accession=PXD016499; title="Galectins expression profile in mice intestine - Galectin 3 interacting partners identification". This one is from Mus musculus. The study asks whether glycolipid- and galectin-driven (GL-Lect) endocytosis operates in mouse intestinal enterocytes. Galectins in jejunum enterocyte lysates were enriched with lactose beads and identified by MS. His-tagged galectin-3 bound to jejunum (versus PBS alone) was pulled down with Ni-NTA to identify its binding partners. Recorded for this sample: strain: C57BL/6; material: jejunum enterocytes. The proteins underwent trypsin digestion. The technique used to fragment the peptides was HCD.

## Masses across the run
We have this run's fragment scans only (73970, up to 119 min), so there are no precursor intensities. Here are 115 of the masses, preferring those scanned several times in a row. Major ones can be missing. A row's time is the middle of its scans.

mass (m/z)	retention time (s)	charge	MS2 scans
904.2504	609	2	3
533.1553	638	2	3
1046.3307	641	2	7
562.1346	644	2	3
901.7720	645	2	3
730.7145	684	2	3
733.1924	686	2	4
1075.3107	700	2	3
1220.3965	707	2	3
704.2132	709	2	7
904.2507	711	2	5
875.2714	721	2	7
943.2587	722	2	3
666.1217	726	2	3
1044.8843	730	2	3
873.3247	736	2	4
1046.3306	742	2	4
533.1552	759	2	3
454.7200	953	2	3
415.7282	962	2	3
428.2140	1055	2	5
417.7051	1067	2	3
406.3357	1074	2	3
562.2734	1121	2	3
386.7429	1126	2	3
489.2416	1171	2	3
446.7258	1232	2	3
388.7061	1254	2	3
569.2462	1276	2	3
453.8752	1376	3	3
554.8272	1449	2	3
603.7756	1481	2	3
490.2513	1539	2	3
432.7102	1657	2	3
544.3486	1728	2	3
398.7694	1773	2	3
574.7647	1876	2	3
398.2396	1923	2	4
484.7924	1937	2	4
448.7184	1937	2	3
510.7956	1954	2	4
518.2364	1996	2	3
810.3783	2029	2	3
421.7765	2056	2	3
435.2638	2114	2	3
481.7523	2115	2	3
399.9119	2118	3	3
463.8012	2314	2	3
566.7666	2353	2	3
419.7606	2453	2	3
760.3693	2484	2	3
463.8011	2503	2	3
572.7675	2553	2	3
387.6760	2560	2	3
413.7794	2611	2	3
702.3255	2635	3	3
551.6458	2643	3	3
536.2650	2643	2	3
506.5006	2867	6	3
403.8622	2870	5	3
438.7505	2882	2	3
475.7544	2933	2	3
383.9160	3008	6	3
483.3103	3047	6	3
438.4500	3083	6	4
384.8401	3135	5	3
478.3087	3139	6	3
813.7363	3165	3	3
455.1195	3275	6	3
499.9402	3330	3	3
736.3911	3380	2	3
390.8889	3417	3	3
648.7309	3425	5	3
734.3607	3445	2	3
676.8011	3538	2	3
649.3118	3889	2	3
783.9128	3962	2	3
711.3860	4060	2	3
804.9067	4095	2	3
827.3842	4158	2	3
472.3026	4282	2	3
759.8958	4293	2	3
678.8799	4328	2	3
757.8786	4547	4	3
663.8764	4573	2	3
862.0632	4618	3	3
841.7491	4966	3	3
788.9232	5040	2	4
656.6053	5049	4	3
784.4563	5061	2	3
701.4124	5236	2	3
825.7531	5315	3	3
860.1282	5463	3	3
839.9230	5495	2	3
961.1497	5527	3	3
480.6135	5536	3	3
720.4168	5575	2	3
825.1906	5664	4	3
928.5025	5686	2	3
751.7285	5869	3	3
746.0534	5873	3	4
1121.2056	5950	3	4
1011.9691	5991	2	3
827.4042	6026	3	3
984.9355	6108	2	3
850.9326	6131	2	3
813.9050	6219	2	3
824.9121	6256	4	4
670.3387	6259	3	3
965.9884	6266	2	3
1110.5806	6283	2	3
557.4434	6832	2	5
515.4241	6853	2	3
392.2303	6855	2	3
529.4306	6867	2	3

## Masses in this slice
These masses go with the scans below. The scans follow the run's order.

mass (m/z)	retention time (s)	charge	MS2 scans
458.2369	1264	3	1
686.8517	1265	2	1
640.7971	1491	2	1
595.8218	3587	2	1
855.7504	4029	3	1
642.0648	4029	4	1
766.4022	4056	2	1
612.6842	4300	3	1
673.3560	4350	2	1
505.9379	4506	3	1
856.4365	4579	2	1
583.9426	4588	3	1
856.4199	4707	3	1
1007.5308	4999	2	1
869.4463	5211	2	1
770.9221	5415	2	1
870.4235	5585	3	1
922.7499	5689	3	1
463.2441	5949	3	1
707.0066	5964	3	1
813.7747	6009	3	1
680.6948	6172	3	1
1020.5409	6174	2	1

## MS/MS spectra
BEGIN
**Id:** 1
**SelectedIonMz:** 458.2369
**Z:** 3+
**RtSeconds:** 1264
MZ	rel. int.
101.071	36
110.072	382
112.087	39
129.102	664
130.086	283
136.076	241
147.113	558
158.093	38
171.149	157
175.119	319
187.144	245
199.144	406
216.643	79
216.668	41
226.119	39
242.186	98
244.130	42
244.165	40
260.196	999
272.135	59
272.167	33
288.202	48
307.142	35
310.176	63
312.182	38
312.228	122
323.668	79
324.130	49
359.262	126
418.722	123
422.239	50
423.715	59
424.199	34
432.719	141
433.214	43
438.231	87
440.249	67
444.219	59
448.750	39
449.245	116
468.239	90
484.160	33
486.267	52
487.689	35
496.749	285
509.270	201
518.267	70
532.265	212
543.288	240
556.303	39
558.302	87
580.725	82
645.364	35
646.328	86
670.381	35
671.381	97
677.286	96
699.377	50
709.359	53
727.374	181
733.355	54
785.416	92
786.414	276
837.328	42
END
Annotation:
147.113: y1
310.176: y2
438.231: y4
509.270: y5
646.328: y6
323.668: y6++
733.355: y7
444.219: y9++
272.135: b2
486.267: b4
543.288: b5
727.374: b7
432.719: b8++
468.239: b9++
496.749: b10++
532.265: b11++
129.102: y1-H2O
130.086: y1-NH3
709.359: b7-H2O
423.715: b8-H2O++
699.377: a7
110.072: Imm-H
112.087: Imm-R-NH3
136.076: Imm-Y
Candidates:
#1 RDLTGPSHAGAYK (0.99)

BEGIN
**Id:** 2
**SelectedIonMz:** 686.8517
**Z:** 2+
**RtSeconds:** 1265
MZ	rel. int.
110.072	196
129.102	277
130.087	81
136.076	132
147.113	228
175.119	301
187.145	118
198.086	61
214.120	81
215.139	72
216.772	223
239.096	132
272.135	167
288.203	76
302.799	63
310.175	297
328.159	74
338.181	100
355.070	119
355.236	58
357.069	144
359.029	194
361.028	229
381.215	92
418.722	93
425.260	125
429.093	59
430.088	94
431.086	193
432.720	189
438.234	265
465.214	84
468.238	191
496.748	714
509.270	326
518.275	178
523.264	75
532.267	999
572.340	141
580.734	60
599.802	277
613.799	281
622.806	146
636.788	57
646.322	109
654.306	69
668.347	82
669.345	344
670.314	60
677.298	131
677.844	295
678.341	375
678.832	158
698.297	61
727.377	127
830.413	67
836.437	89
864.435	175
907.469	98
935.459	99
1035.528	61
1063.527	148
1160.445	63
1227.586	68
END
Same neutral mass as scan 1, in a different charge state and at about the same time. Recurring here: that scan's b9++, b10++, b11++, y1, y2, y4, y5 and y6.
Annotation:
147.113: y1
310.175: y2
381.215: y3
438.234: y4
509.270: y5
646.322: y6
830.413: y8
272.135: b2
727.377: b7
864.435: b8
432.720: b8++
935.459: b9
468.238: b9++
496.748: b10++
1063.527: b11
532.267: b11++
613.799: b12++
129.102: y1-H2O
130.087: y1-NH3
599.802: y12-H2O++
523.264: b11-H2O++
836.437: a8
907.469: a9
1035.528: a11
677.844: prec-H2O++
678.341: prec-NH3++
187.145: int. LT-CO
215.139: int. LT
110.072: Imm-H
136.076: Imm-Y
Candidates:
#1 RDLTGPSHAGAYK (0.99)

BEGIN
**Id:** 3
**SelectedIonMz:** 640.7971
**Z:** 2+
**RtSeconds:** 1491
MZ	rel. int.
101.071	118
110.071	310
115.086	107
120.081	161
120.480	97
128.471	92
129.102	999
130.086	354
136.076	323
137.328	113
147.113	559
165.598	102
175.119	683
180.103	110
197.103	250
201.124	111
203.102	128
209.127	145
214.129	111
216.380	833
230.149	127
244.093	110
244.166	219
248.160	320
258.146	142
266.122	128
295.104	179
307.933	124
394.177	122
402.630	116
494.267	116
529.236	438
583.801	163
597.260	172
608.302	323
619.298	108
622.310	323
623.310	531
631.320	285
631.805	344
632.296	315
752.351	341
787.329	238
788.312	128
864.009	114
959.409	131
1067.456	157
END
Annotation:
175.119: y1
494.267: y4
623.310: y5
752.351: y6
1067.456: y9
214.129: b2
529.236: b5
787.329: b7
959.409: b9
197.103: b2-NH3
632.296: prec-NH3++
120.081: Imm-F
Candidates:
#1 GRAEDEEATFR (0.99)

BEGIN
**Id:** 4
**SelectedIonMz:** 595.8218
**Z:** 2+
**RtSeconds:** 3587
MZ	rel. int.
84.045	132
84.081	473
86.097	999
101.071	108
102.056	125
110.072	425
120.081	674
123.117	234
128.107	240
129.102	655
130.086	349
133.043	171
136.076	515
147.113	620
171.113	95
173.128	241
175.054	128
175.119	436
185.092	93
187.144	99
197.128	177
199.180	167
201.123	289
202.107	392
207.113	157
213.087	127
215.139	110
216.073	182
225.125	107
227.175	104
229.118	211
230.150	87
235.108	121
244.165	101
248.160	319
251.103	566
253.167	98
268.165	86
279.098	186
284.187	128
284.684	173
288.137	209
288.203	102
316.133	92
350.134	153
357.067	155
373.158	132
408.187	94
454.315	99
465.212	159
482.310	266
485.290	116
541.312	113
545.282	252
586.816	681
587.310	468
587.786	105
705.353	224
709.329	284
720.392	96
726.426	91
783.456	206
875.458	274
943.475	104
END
Annotation:
147.113: y1
248.160: y2
408.187: y3
465.212: y4
709.329: y6
482.310: b4
726.426: b6
783.456: b7
943.475: b8
129.102: y1-H2O
130.086: y1-NH3
230.150: y2-H2O
128.107: a1
454.315: a4
586.816: prec-H2O++
587.310: prec-NH3++
268.165: int. GLP
84.081: Imm-K-NH3
86.097: Imm-L/I
120.081: Imm-F
133.043: Imm-C(cam)
Candidates:
#1 [+42.0106]-LRGLPFGC[+57.0215]TK (0.40)

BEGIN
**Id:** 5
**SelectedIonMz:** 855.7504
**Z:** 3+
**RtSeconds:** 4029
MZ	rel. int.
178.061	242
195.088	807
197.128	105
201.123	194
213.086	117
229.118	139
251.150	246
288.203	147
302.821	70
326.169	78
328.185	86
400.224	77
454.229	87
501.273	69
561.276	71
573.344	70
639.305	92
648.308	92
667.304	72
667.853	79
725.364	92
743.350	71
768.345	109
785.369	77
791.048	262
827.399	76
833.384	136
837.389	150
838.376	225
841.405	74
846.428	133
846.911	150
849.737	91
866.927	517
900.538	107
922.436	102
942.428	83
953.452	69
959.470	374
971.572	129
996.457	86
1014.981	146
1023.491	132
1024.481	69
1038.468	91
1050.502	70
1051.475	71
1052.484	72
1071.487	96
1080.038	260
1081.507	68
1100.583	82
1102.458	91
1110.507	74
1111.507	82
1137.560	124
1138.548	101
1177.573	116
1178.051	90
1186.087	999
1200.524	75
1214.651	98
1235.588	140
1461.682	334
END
Annotation:
288.203: y2
573.344: y4
667.853: y11++
725.364: y12++
866.927: y15++
959.470: y17++
1023.491: y18++
1080.038: y19++
1137.560: y20++
1186.087: y21++
195.088: b2
648.308: b6
833.384: b8
400.224: y3-NH3
922.436: y16-NH3++
1014.981: y18-NH3++
1177.573: y21-NH3++
849.737: prec-H2O+++
201.123: int. SI
213.086: int. PD
229.118: int. DL
326.169: int. PDL
454.229: int. PDLQ
639.305: int. PDLQGQ
Candidates:
#1 GHPDLQGQPADDIFESIGDRELR (0.90)

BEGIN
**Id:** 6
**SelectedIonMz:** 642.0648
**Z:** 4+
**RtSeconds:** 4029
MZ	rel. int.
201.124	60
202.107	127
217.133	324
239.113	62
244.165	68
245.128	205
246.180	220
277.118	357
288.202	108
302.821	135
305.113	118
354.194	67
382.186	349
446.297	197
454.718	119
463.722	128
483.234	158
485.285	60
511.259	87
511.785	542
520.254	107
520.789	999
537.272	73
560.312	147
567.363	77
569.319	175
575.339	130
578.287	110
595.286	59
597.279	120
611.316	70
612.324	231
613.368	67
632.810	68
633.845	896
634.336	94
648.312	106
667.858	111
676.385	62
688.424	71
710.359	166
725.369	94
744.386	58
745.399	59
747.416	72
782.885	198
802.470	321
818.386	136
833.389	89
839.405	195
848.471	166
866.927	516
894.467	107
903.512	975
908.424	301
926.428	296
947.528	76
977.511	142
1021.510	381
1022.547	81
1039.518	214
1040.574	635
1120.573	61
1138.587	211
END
The same neutral mass as scan 5, in a different charge state and at about the same time. The peaks in common include scan 5's b6, b8, y2, y11++, y12++ and y15++.
Annotation:
288.202: y2
745.399: y6
611.316: y10++
667.858: y11++
725.369: y12++
782.885: y13++
866.927: y15++
578.287: y15+++
520.254: b5
648.312: b6
833.389: b8
Candidates:
#1 GHPDLQGQPADDIFESIGDRELR (0.90)

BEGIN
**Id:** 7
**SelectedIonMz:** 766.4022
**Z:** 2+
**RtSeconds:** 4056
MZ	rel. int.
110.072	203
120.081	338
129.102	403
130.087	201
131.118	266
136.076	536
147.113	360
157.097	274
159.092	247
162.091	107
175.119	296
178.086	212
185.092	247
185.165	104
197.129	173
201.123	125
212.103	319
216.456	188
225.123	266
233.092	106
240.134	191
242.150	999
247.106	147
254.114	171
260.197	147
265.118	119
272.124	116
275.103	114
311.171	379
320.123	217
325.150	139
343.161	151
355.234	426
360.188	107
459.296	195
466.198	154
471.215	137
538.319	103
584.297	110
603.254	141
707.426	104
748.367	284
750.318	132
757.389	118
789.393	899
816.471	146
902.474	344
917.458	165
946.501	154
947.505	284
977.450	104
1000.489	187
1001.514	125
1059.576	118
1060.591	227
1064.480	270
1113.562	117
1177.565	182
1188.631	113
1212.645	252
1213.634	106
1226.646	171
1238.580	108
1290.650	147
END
Annotation:
147.113: y1
466.198: y4
603.254: y5
750.318: y6
977.450: y8
1064.480: y9
1177.565: y10
1290.650: y11
242.150: b2
355.234: b3
129.102: y1-H2O
130.087: y1-NH3
1000.489: y9-CH4SO
1113.562: y10-CH4SO
1226.646: y11-CH4SO
225.123: b2-NH3
538.319: b5-NH3
757.389: prec-H2O++
110.072: Imm-H
120.081: Imm-F
Candidates:
#1 LQLLSNLFHGM[+15.9949]DK (0.99)

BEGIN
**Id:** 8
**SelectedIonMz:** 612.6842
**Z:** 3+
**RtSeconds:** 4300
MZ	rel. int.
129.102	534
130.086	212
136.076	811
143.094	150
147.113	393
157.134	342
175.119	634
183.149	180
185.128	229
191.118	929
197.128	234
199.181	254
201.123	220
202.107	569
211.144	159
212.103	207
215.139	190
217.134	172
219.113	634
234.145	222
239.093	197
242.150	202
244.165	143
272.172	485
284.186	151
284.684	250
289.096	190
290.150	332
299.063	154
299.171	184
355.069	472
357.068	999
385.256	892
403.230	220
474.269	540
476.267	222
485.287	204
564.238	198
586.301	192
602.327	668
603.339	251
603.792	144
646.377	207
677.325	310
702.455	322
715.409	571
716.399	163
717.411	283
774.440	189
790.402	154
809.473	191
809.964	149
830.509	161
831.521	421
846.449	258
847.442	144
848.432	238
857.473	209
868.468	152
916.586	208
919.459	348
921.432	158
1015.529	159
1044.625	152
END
Annotation:
147.113: y1
234.145: y2
702.455: y7
916.586: y9
1044.625: y10
717.411: y13++
809.473: y15++
219.113: b2
290.150: b3
403.230: b4
129.102: y1-H2O
130.086: y1-NH3
215.139: y4-NH3++
191.118: a2
242.150: int. IAG
299.171: int. ALN
Candidates:
#1 AFALNFQQTIAGKIVSK (0.99)

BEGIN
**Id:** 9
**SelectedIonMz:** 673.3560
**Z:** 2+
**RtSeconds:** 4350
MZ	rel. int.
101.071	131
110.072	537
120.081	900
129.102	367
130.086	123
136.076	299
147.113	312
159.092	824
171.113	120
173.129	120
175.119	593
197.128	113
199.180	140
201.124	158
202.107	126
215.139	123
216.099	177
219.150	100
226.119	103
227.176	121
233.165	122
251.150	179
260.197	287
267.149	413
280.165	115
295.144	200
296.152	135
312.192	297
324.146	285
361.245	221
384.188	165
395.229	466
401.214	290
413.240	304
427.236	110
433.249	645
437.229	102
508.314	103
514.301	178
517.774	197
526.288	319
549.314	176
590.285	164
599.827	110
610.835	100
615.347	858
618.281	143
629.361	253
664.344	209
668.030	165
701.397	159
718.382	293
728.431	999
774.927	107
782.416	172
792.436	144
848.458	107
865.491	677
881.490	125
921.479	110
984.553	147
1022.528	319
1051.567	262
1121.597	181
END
Annotation:
175.119: y1
401.214: y3
514.301: y4
615.347: y5
728.431: y6
865.491: y7
433.249: y7++
1051.567: y8
526.288: y8++
599.827: y9++
295.144: b2
618.281: b4
384.188: y3-NH3
848.458: y7-NH3
517.774: y8-NH3++
267.149: a2
590.285: a4
197.128: int. LT-H2O
215.139: int. LT
251.150: int. HL
296.152: int. WH-CO
312.192: int. TLP
324.146: int. WH
437.229: int. WHL
110.072: Imm-H
120.081: Imm-F
159.092: Imm-W
Candidates:
#1 FFWHLTLPER (0.99)

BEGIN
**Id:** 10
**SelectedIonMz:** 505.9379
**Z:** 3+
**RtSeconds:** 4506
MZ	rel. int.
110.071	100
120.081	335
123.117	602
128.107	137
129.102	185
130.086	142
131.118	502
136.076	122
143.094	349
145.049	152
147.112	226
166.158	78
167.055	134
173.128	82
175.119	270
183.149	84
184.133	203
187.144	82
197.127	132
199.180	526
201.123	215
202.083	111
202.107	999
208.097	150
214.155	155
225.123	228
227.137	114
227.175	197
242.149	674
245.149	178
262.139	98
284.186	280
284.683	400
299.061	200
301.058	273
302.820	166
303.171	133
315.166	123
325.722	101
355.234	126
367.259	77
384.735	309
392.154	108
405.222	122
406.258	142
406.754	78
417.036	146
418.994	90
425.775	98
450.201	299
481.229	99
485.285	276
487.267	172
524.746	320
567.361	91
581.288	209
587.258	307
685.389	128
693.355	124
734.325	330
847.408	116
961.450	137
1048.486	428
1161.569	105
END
Compared with scan 7, the neutral mass is about 16.00 Da lighter. Shared peaks include that scan's b2, b3 and y1. Moved by the same mass: that scan's y4 to 450.201, y5 to 587.258, y6 to 734.325, y8 to 961.450, y9 to 1048.486.
Annotation:
147.112: y1
262.139: y2
450.201: y4
587.258: y5
734.325: y6
847.408: y7
961.450: y8
481.229: y8++
1048.486: y9
524.746: y9++
1161.569: y10
581.288: y10++
242.149: b2
355.234: b3
129.102: y1-H2O
130.086: y1-NH3
225.123: b2-NH3
214.155: a2
315.166: int. LSN
110.071: Imm-H
120.081: Imm-F
Candidates:
#1 LQLLSNLFHGMDK (0.99)

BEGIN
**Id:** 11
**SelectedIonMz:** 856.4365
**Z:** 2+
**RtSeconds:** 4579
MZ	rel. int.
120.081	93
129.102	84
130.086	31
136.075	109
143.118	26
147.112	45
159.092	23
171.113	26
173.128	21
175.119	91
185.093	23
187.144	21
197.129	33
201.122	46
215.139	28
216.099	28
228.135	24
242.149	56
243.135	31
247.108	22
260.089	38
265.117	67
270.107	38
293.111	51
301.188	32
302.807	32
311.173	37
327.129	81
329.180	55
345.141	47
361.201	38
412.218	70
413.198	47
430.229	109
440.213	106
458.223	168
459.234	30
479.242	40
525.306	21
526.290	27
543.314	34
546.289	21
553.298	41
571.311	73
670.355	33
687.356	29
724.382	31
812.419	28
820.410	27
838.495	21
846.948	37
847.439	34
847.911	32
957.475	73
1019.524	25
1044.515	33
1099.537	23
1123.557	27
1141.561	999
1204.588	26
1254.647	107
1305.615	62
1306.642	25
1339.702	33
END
Annotation:
175.119: y1
361.201: y2
957.475: y7
479.242: y7++
1044.515: y8
1141.561: y9
1254.647: y10
345.141: b4
458.223: b5
571.311: b6
1123.557: y9-H2O
270.107: b3-H2O
327.129: b4-H2O
440.213: b5-H2O
553.298: b6-H2O
430.229: a5
543.314: a6
847.439: prec-H2O++
847.911: prec-NH3++
143.118: int. GL-CO
171.113: int. GL
185.093: int. PS
215.139: int. EL-CO
216.099: int. SAG
242.149: int. LQ
243.135: int. EL
329.180: int. SAGL
159.092: Imm-W
Candidates:
#1 ESAGLIPSPELQEWR (0.99)

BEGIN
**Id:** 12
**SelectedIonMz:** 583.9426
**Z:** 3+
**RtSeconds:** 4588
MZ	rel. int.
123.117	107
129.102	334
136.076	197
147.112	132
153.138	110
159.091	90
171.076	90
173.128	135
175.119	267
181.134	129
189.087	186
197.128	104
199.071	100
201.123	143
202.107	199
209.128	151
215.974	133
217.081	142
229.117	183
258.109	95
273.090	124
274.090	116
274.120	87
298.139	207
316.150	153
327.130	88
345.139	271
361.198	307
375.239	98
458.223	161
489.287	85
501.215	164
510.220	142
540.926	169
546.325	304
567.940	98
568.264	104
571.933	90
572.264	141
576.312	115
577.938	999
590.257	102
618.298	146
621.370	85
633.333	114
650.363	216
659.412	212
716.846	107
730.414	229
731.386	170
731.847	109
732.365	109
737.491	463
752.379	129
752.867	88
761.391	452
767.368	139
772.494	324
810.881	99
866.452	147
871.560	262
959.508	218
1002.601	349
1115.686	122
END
Relative to scan 11, this peptide measures about 37.95 Da heavier. The peaks in common include that scan's b4, b5, y1 and y2.
Annotation:
175.119: y1
361.198: y2
618.298: y4
731.386: y5
590.257: y9++
731.847: y12++
767.368: y13++
810.881: y14++
540.926: y14+++
217.081: b2
345.139: b4
458.223: b5
199.071: b2-H2O
327.130: b4-H2O
189.087: a2
577.938: prec-H2O+++
159.091: Imm-W
Candidates:
#1 ESAGLIPSPELQEWR plus a calcium ion in place of two protons (+37.947 Da), site not determined (0.90)

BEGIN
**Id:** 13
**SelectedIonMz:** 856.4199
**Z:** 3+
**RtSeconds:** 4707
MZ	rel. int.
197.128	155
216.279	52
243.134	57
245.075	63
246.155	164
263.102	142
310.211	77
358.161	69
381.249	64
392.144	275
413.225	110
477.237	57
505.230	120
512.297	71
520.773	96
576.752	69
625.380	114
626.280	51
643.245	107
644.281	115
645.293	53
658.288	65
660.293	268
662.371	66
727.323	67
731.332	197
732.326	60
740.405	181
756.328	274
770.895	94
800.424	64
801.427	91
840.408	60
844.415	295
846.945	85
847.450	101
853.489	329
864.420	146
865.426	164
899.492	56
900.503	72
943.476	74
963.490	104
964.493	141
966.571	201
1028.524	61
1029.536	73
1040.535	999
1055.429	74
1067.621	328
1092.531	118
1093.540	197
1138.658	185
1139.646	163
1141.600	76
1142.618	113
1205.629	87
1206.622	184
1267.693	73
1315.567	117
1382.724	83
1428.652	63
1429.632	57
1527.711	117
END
Annotation:
246.155: y2
660.293: y6
731.332: y7
844.415: y8
943.476: y9
1040.535: y10
520.773: y10++
800.424: y15++
643.245: b5
756.328: b6
1055.429: b9
576.752: b10++
1315.567: b11
658.288: b11++
1428.652: b12
1527.711: b13
310.211: int. LVP
381.249: int. PVIA
Candidates:
#1 FNDEHIPDSPYLVPVIAPSDDAR (0.98)
Likely also present: GIGTDEATIIDIVTHR (2+), giving y3 413.225, y4 512.297, y5 625.380, y6 740.405, y7 853.489, y8 966.571, y9 1067.621, y10 1138.658, y11 1267.693, y12 1382.724

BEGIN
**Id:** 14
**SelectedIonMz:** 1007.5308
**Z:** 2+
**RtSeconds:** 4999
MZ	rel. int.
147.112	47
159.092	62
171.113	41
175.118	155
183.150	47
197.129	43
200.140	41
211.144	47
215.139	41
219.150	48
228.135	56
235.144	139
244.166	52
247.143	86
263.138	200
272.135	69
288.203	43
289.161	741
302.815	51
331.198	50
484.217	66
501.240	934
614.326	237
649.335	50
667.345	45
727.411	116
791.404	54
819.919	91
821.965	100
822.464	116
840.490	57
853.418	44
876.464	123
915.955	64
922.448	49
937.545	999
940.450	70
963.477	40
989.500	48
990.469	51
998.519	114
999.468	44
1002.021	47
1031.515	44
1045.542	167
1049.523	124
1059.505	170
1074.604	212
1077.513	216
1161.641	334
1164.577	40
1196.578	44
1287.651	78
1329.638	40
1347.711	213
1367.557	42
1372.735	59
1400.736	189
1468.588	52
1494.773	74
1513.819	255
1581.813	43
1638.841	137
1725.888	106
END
Annotation:
175.118: y1
289.161: y2
501.240: y4
614.326: y5
727.411: y6
840.490: y7
937.545: y8
1074.604: y9
1161.641: y10
1347.711: y11
1494.773: y12
1581.813: y13
791.404: y13++
1638.841: y14
819.919: y14++
876.464: y15++
263.138: b2
667.345: b6
853.418: b7
940.450: b8
1077.513: b9
1287.651: b11
1400.736: b12
1513.819: b13
1725.888: b15
272.135: y2-NH3
484.217: y4-NH3
649.335: b6-H2O
922.448: b8-H2O
1059.505: b9-H2O
235.144: a2
1049.523: a9
1372.735: a12
998.519: prec-H2O++
171.113: int. IG
183.150: int. PL-CO
211.144: int. PL
159.092: Imm-W
Candidates:
#1 VYIGSFWSHPLLIPDNR (0.99)

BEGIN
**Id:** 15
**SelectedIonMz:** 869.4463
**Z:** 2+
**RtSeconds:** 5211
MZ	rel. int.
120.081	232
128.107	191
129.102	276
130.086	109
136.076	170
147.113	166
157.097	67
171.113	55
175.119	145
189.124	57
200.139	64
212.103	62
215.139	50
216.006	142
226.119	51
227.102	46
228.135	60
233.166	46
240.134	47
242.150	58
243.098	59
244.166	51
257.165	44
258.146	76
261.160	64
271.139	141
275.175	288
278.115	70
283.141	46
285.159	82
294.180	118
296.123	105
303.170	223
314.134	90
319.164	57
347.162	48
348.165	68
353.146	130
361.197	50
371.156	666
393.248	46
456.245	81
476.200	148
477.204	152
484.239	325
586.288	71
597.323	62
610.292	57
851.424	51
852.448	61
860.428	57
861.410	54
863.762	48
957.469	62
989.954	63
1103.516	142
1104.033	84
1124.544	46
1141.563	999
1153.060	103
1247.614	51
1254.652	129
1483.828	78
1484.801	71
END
Compared with scan 11, this peptide measures about 26.02 Da heavier. Recurring here: that scan's y1, y2, y7, y9 and y10. Shifted by that mass: that scan's b4 to 371.156, b5 to 484.239, b6 to 597.323.
Annotation:
175.119: y1
361.197: y2
860.428: y6
957.469: y7
1141.563: y9
1254.652: y10
243.098: b2
314.134: b3
371.156: b4
484.239: b5
597.323: b6
1124.544: y9-NH3
296.123: b3-H2O
353.146: b4-H2O
456.245: a5
242.150: int. AGL
Candidates:
#1 [+26.0157]-ESAGLIPSPELQEWR (0.85)

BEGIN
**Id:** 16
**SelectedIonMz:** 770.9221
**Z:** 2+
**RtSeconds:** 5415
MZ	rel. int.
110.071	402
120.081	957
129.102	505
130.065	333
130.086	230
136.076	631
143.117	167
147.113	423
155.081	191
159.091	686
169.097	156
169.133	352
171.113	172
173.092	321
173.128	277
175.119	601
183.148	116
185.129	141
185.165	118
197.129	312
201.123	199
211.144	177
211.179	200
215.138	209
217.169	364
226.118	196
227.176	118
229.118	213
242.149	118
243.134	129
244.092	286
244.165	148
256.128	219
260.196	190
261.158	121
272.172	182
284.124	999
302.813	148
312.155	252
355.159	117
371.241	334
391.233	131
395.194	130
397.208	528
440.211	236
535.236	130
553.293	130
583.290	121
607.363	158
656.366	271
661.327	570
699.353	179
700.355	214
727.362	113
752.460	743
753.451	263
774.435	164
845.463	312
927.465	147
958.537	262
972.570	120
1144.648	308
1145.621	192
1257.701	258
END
Annotation:
147.113: y1
774.435: y7
845.463: y8
1144.648: y10
1257.701: y11
284.124: b2
397.208: b3
583.290: b4
129.102: y1-H2O
130.086: y1-NH3
256.128: a2
159.091: Imm-W
Candidates:
#1 [+26.0157]-EQLWLANEGLITK (0.90)

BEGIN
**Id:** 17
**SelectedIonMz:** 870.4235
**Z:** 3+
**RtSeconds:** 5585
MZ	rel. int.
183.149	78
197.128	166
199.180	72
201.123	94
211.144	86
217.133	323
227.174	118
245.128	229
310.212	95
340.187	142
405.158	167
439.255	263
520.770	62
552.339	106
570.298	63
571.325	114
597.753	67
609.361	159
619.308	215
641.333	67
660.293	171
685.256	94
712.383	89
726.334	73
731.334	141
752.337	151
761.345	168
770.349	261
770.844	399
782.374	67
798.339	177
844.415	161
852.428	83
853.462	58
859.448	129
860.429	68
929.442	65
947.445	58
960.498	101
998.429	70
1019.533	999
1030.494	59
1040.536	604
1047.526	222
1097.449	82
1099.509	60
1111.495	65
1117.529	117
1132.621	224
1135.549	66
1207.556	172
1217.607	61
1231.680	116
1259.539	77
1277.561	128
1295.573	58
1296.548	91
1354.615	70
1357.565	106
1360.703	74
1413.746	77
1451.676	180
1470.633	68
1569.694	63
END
Annotation:
660.293: y6
731.334: y7
844.415: y8
1040.536: y10
520.770: y10++
570.298: y11++
685.256: b5
798.339: b6
1097.449: b9
597.753: b10++
1357.565: b11
1470.633: b12
1569.694: b13
770.349: a6
310.212: int. LVP
Candidates:
#1 [+42.0106]-FNDEHIPDSPYLVPVIAPSDDAR (0.30)

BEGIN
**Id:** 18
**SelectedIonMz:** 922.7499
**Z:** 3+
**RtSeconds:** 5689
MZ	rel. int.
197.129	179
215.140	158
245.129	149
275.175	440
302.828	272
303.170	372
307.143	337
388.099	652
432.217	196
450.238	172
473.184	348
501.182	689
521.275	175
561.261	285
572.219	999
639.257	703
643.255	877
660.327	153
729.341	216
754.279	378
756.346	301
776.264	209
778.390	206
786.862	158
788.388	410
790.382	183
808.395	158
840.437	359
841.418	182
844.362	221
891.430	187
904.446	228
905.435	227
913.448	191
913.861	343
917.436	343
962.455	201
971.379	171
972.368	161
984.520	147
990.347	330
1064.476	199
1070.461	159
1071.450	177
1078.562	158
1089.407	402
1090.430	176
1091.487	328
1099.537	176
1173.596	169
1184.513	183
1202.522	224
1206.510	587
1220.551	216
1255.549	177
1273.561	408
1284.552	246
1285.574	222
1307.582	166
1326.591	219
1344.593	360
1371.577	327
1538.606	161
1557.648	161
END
Annotation:
432.217: y4
561.261: y5
660.327: y6
788.388: y8
917.436: y9
1064.476: y10
1284.552: y12
1371.577: y13
1557.648: y14
303.170: b2
450.238: b3
521.275: b4
808.395: b7
1220.551: y12-CH4SO
1307.582: y13-CH4SO
790.382: b7-H2O
891.430: b8-H2O
962.455: b9-H2O
275.175: a2
Candidates:
#1 [+26.0157]-IYFAGTETATQWSGYM[+15.9949]EGAVEAGER (0.85)

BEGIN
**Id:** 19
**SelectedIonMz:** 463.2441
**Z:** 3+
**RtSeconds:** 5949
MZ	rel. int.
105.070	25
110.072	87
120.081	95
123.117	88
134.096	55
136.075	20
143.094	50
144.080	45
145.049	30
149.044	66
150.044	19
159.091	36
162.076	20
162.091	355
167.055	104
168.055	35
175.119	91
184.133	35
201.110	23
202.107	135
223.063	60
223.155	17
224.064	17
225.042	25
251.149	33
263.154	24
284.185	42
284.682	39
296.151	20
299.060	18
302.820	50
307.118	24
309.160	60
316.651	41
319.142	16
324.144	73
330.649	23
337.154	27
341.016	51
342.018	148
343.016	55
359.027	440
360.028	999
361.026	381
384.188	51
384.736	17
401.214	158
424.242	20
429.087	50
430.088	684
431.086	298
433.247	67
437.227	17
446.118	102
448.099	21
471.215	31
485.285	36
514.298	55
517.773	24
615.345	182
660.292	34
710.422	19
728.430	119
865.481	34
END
Against scan 9, the neutral mass is about 42.01 Da heavier. Shared peaks include scan 9's y1, y3, y4, y5, y6, y7 and y7++. Shifted by that mass: that scan's b2 to 337.154, b4 to 660.292.
Annotation:
175.119: y1
401.214: y3
201.110: y3++
514.298: y4
615.345: y5
728.430: y6
865.481: y7
433.247: y7++
337.154: b2
660.292: b4
330.649: b4++
384.188: y3-NH3
710.422: y6-H2O
424.242: y7-H2O++
517.773: y8-NH3++
319.142: b2-H2O
162.091: a1
309.160: a2
437.227: int. WHL
471.215: int. FWH
110.072: Imm-H
120.081: Imm-F
159.091: Imm-W
Candidates:
#1 [+42.0106]-FFWHLTLPER (0.80)

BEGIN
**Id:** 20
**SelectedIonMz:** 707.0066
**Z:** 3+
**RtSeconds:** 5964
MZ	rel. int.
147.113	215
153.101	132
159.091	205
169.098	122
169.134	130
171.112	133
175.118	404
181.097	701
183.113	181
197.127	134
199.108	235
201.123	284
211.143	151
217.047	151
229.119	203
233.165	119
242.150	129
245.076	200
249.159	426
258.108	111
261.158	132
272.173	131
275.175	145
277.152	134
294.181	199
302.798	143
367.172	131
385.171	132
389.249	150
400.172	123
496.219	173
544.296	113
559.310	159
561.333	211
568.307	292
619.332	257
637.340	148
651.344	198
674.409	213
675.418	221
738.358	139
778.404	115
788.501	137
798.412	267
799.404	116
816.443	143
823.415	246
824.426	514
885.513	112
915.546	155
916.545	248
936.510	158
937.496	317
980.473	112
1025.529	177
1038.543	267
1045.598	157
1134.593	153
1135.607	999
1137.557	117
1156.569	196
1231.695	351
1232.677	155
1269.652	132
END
Annotation:
147.113: y1
389.249: y3
651.344: y5
798.412: y6
1025.529: y8
1156.569: y9
1269.652: y10
229.119: b2
201.123: a2
Candidates:
#1 LDETDEFLMNLFFDNKK (0.90)

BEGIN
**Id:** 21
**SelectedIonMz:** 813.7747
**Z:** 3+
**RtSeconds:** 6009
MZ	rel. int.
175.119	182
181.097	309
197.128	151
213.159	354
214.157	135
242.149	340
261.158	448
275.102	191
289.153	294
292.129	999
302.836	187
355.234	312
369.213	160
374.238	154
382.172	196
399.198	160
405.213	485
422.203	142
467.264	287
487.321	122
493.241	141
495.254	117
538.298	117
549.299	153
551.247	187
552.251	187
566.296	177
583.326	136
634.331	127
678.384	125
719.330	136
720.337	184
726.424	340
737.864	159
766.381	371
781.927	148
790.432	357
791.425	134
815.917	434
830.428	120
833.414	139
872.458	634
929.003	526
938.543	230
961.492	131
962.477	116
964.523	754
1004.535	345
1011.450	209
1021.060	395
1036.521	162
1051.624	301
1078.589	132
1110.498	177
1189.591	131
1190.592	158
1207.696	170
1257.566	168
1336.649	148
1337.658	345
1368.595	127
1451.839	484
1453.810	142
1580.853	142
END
Annotation:
175.119: y1
790.432: y7
737.864: y14++
766.381: y15++
815.917: y16++
872.458: y17++
929.003: y18++
964.523: y19++
1021.060: y20++
399.198: b5
583.326: b7
382.172: b5-NH3
495.254: b6-NH3
566.296: b7-NH3
678.384: b8-H2O
Candidates:
#1 GGGNLLAIIVGGAQEALDARPGAYR (0.90)
Likely also present: YQLLQLVEPFGVISNHLILNK (3+), giving y2 261.158, b2 292.129, y3 374.238, b3 405.213, y4 487.321, y8 938.543, y9 1051.624, y13 1451.839

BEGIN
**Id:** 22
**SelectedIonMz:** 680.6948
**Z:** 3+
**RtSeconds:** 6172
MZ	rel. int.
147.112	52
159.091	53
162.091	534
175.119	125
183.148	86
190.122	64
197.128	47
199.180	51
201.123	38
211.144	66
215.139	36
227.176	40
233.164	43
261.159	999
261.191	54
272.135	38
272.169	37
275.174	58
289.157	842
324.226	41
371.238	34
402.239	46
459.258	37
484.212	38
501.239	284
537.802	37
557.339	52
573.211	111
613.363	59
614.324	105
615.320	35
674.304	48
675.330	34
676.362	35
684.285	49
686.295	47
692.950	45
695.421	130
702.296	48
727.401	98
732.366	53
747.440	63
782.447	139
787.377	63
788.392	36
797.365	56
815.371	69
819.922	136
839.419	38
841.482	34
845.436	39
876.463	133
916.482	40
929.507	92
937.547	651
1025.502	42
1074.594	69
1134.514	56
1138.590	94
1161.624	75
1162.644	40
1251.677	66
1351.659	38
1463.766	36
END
Against scan 14, the neutral mass is about 26.02 Da heavier. Recurring here: that scan's y1, y4, y5, y6, y8, y9, y10 and y14++. Shifted by that mass: that scan's b2 to 289.157.
Annotation:
175.119: y1
501.239: y4
614.324: y5
727.401: y6
937.547: y8
1074.594: y9
537.802: y9++
1161.624: y10
819.922: y14++
289.157: b2
402.239: b3
459.258: b4
876.463: b15++
272.135: y2-NH3
484.212: y4-NH3
261.159: a2
183.148: int. PL-CO
199.180: int. LL-CO
211.144: int. PL
227.176: int. LL
324.226: int. PLL
159.091: Imm-W
Candidates:
#1 [+26.0157]-VYIGSFWSHPLLIPDNR (0.90)

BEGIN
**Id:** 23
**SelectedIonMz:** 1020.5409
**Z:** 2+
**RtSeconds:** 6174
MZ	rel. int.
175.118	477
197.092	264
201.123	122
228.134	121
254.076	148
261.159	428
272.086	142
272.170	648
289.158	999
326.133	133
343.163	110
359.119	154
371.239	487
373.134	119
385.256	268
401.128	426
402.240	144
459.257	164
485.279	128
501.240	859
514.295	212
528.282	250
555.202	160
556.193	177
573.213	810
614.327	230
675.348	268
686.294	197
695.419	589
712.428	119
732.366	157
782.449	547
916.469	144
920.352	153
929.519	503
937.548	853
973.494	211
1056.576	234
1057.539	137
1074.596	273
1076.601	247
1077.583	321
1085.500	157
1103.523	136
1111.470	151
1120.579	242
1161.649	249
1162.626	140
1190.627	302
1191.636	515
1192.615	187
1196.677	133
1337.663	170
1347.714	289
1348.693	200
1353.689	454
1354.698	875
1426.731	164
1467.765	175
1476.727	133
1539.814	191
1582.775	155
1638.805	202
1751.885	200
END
Same neutral mass as scan 22, at another charge and at about the same time. Shared peaks include that scan's b3, b4, y1, y4, y5, y8, y9 and y10.
Annotation:
175.118: y1
501.240: y4
614.327: y5
937.548: y8
1074.596: y9
1161.649: y10
1347.714: y11
289.158: b2
402.240: b3
459.257: b4
1103.523: b9
1426.731: b12
1539.814: b13
1751.885: b15
1056.576: y9-H2O
528.282: b5-H2O
675.348: b6-H2O
1085.500: b9-H2O
261.159: a2
Candidates:
#1 [+26.0157]-VYIGSFWSHPLLIPDNR (0.70)

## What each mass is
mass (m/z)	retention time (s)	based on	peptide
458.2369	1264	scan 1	RDLTGPSHAGAYK
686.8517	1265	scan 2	RDLTGPSHAGAYK
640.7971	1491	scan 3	GRAEDEEATFR
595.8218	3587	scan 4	[+42.0106]-LRGLPFGC[+57.0215]TK (only a guess)
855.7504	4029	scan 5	GHPDLQGQPADDIFESIGDRELR
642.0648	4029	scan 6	GHPDLQGQPADDIFESIGDRELR
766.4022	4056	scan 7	LQLLSNLFHGM[+15.9949]DK
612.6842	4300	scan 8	AFALNFQQTIAGKIVSK
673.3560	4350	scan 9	FFWHLTLPER
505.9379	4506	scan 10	LQLLSNLFHGMDK
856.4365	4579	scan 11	ESAGLIPSPELQEWR
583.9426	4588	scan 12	ESAGLIPSPELQEWR and a calcium ion in place of two protons (+37.947 Da), position not fixed by the fragments
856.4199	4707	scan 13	FNDEHIPDSPYLVPVIAPSDDAR
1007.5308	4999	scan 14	VYIGSFWSHPLLIPDNR
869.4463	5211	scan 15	[+26.0157]-ESAGLIPSPELQEWR
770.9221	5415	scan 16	[+26.0157]-EQLWLANEGLITK
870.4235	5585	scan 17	[+42.0106]-FNDEHIPDSPYLVPVIAPSDDAR (only a guess)
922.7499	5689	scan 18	[+26.0157]-IYFAGTETATQWSGYM[+15.9949]EGAVEAGER
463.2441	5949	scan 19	[+42.0106]-FFWHLTLPER (uncertain)
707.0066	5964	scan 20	LDETDEFLMNLFFDNKK
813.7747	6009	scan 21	GGGNLLAIIVGGAQEALDARPGAYR
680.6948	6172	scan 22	[+26.0157]-VYIGSFWSHPLLIPDNR
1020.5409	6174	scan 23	[+26.0157]-VYIGSFWSHPLLIPDNR (uncertain)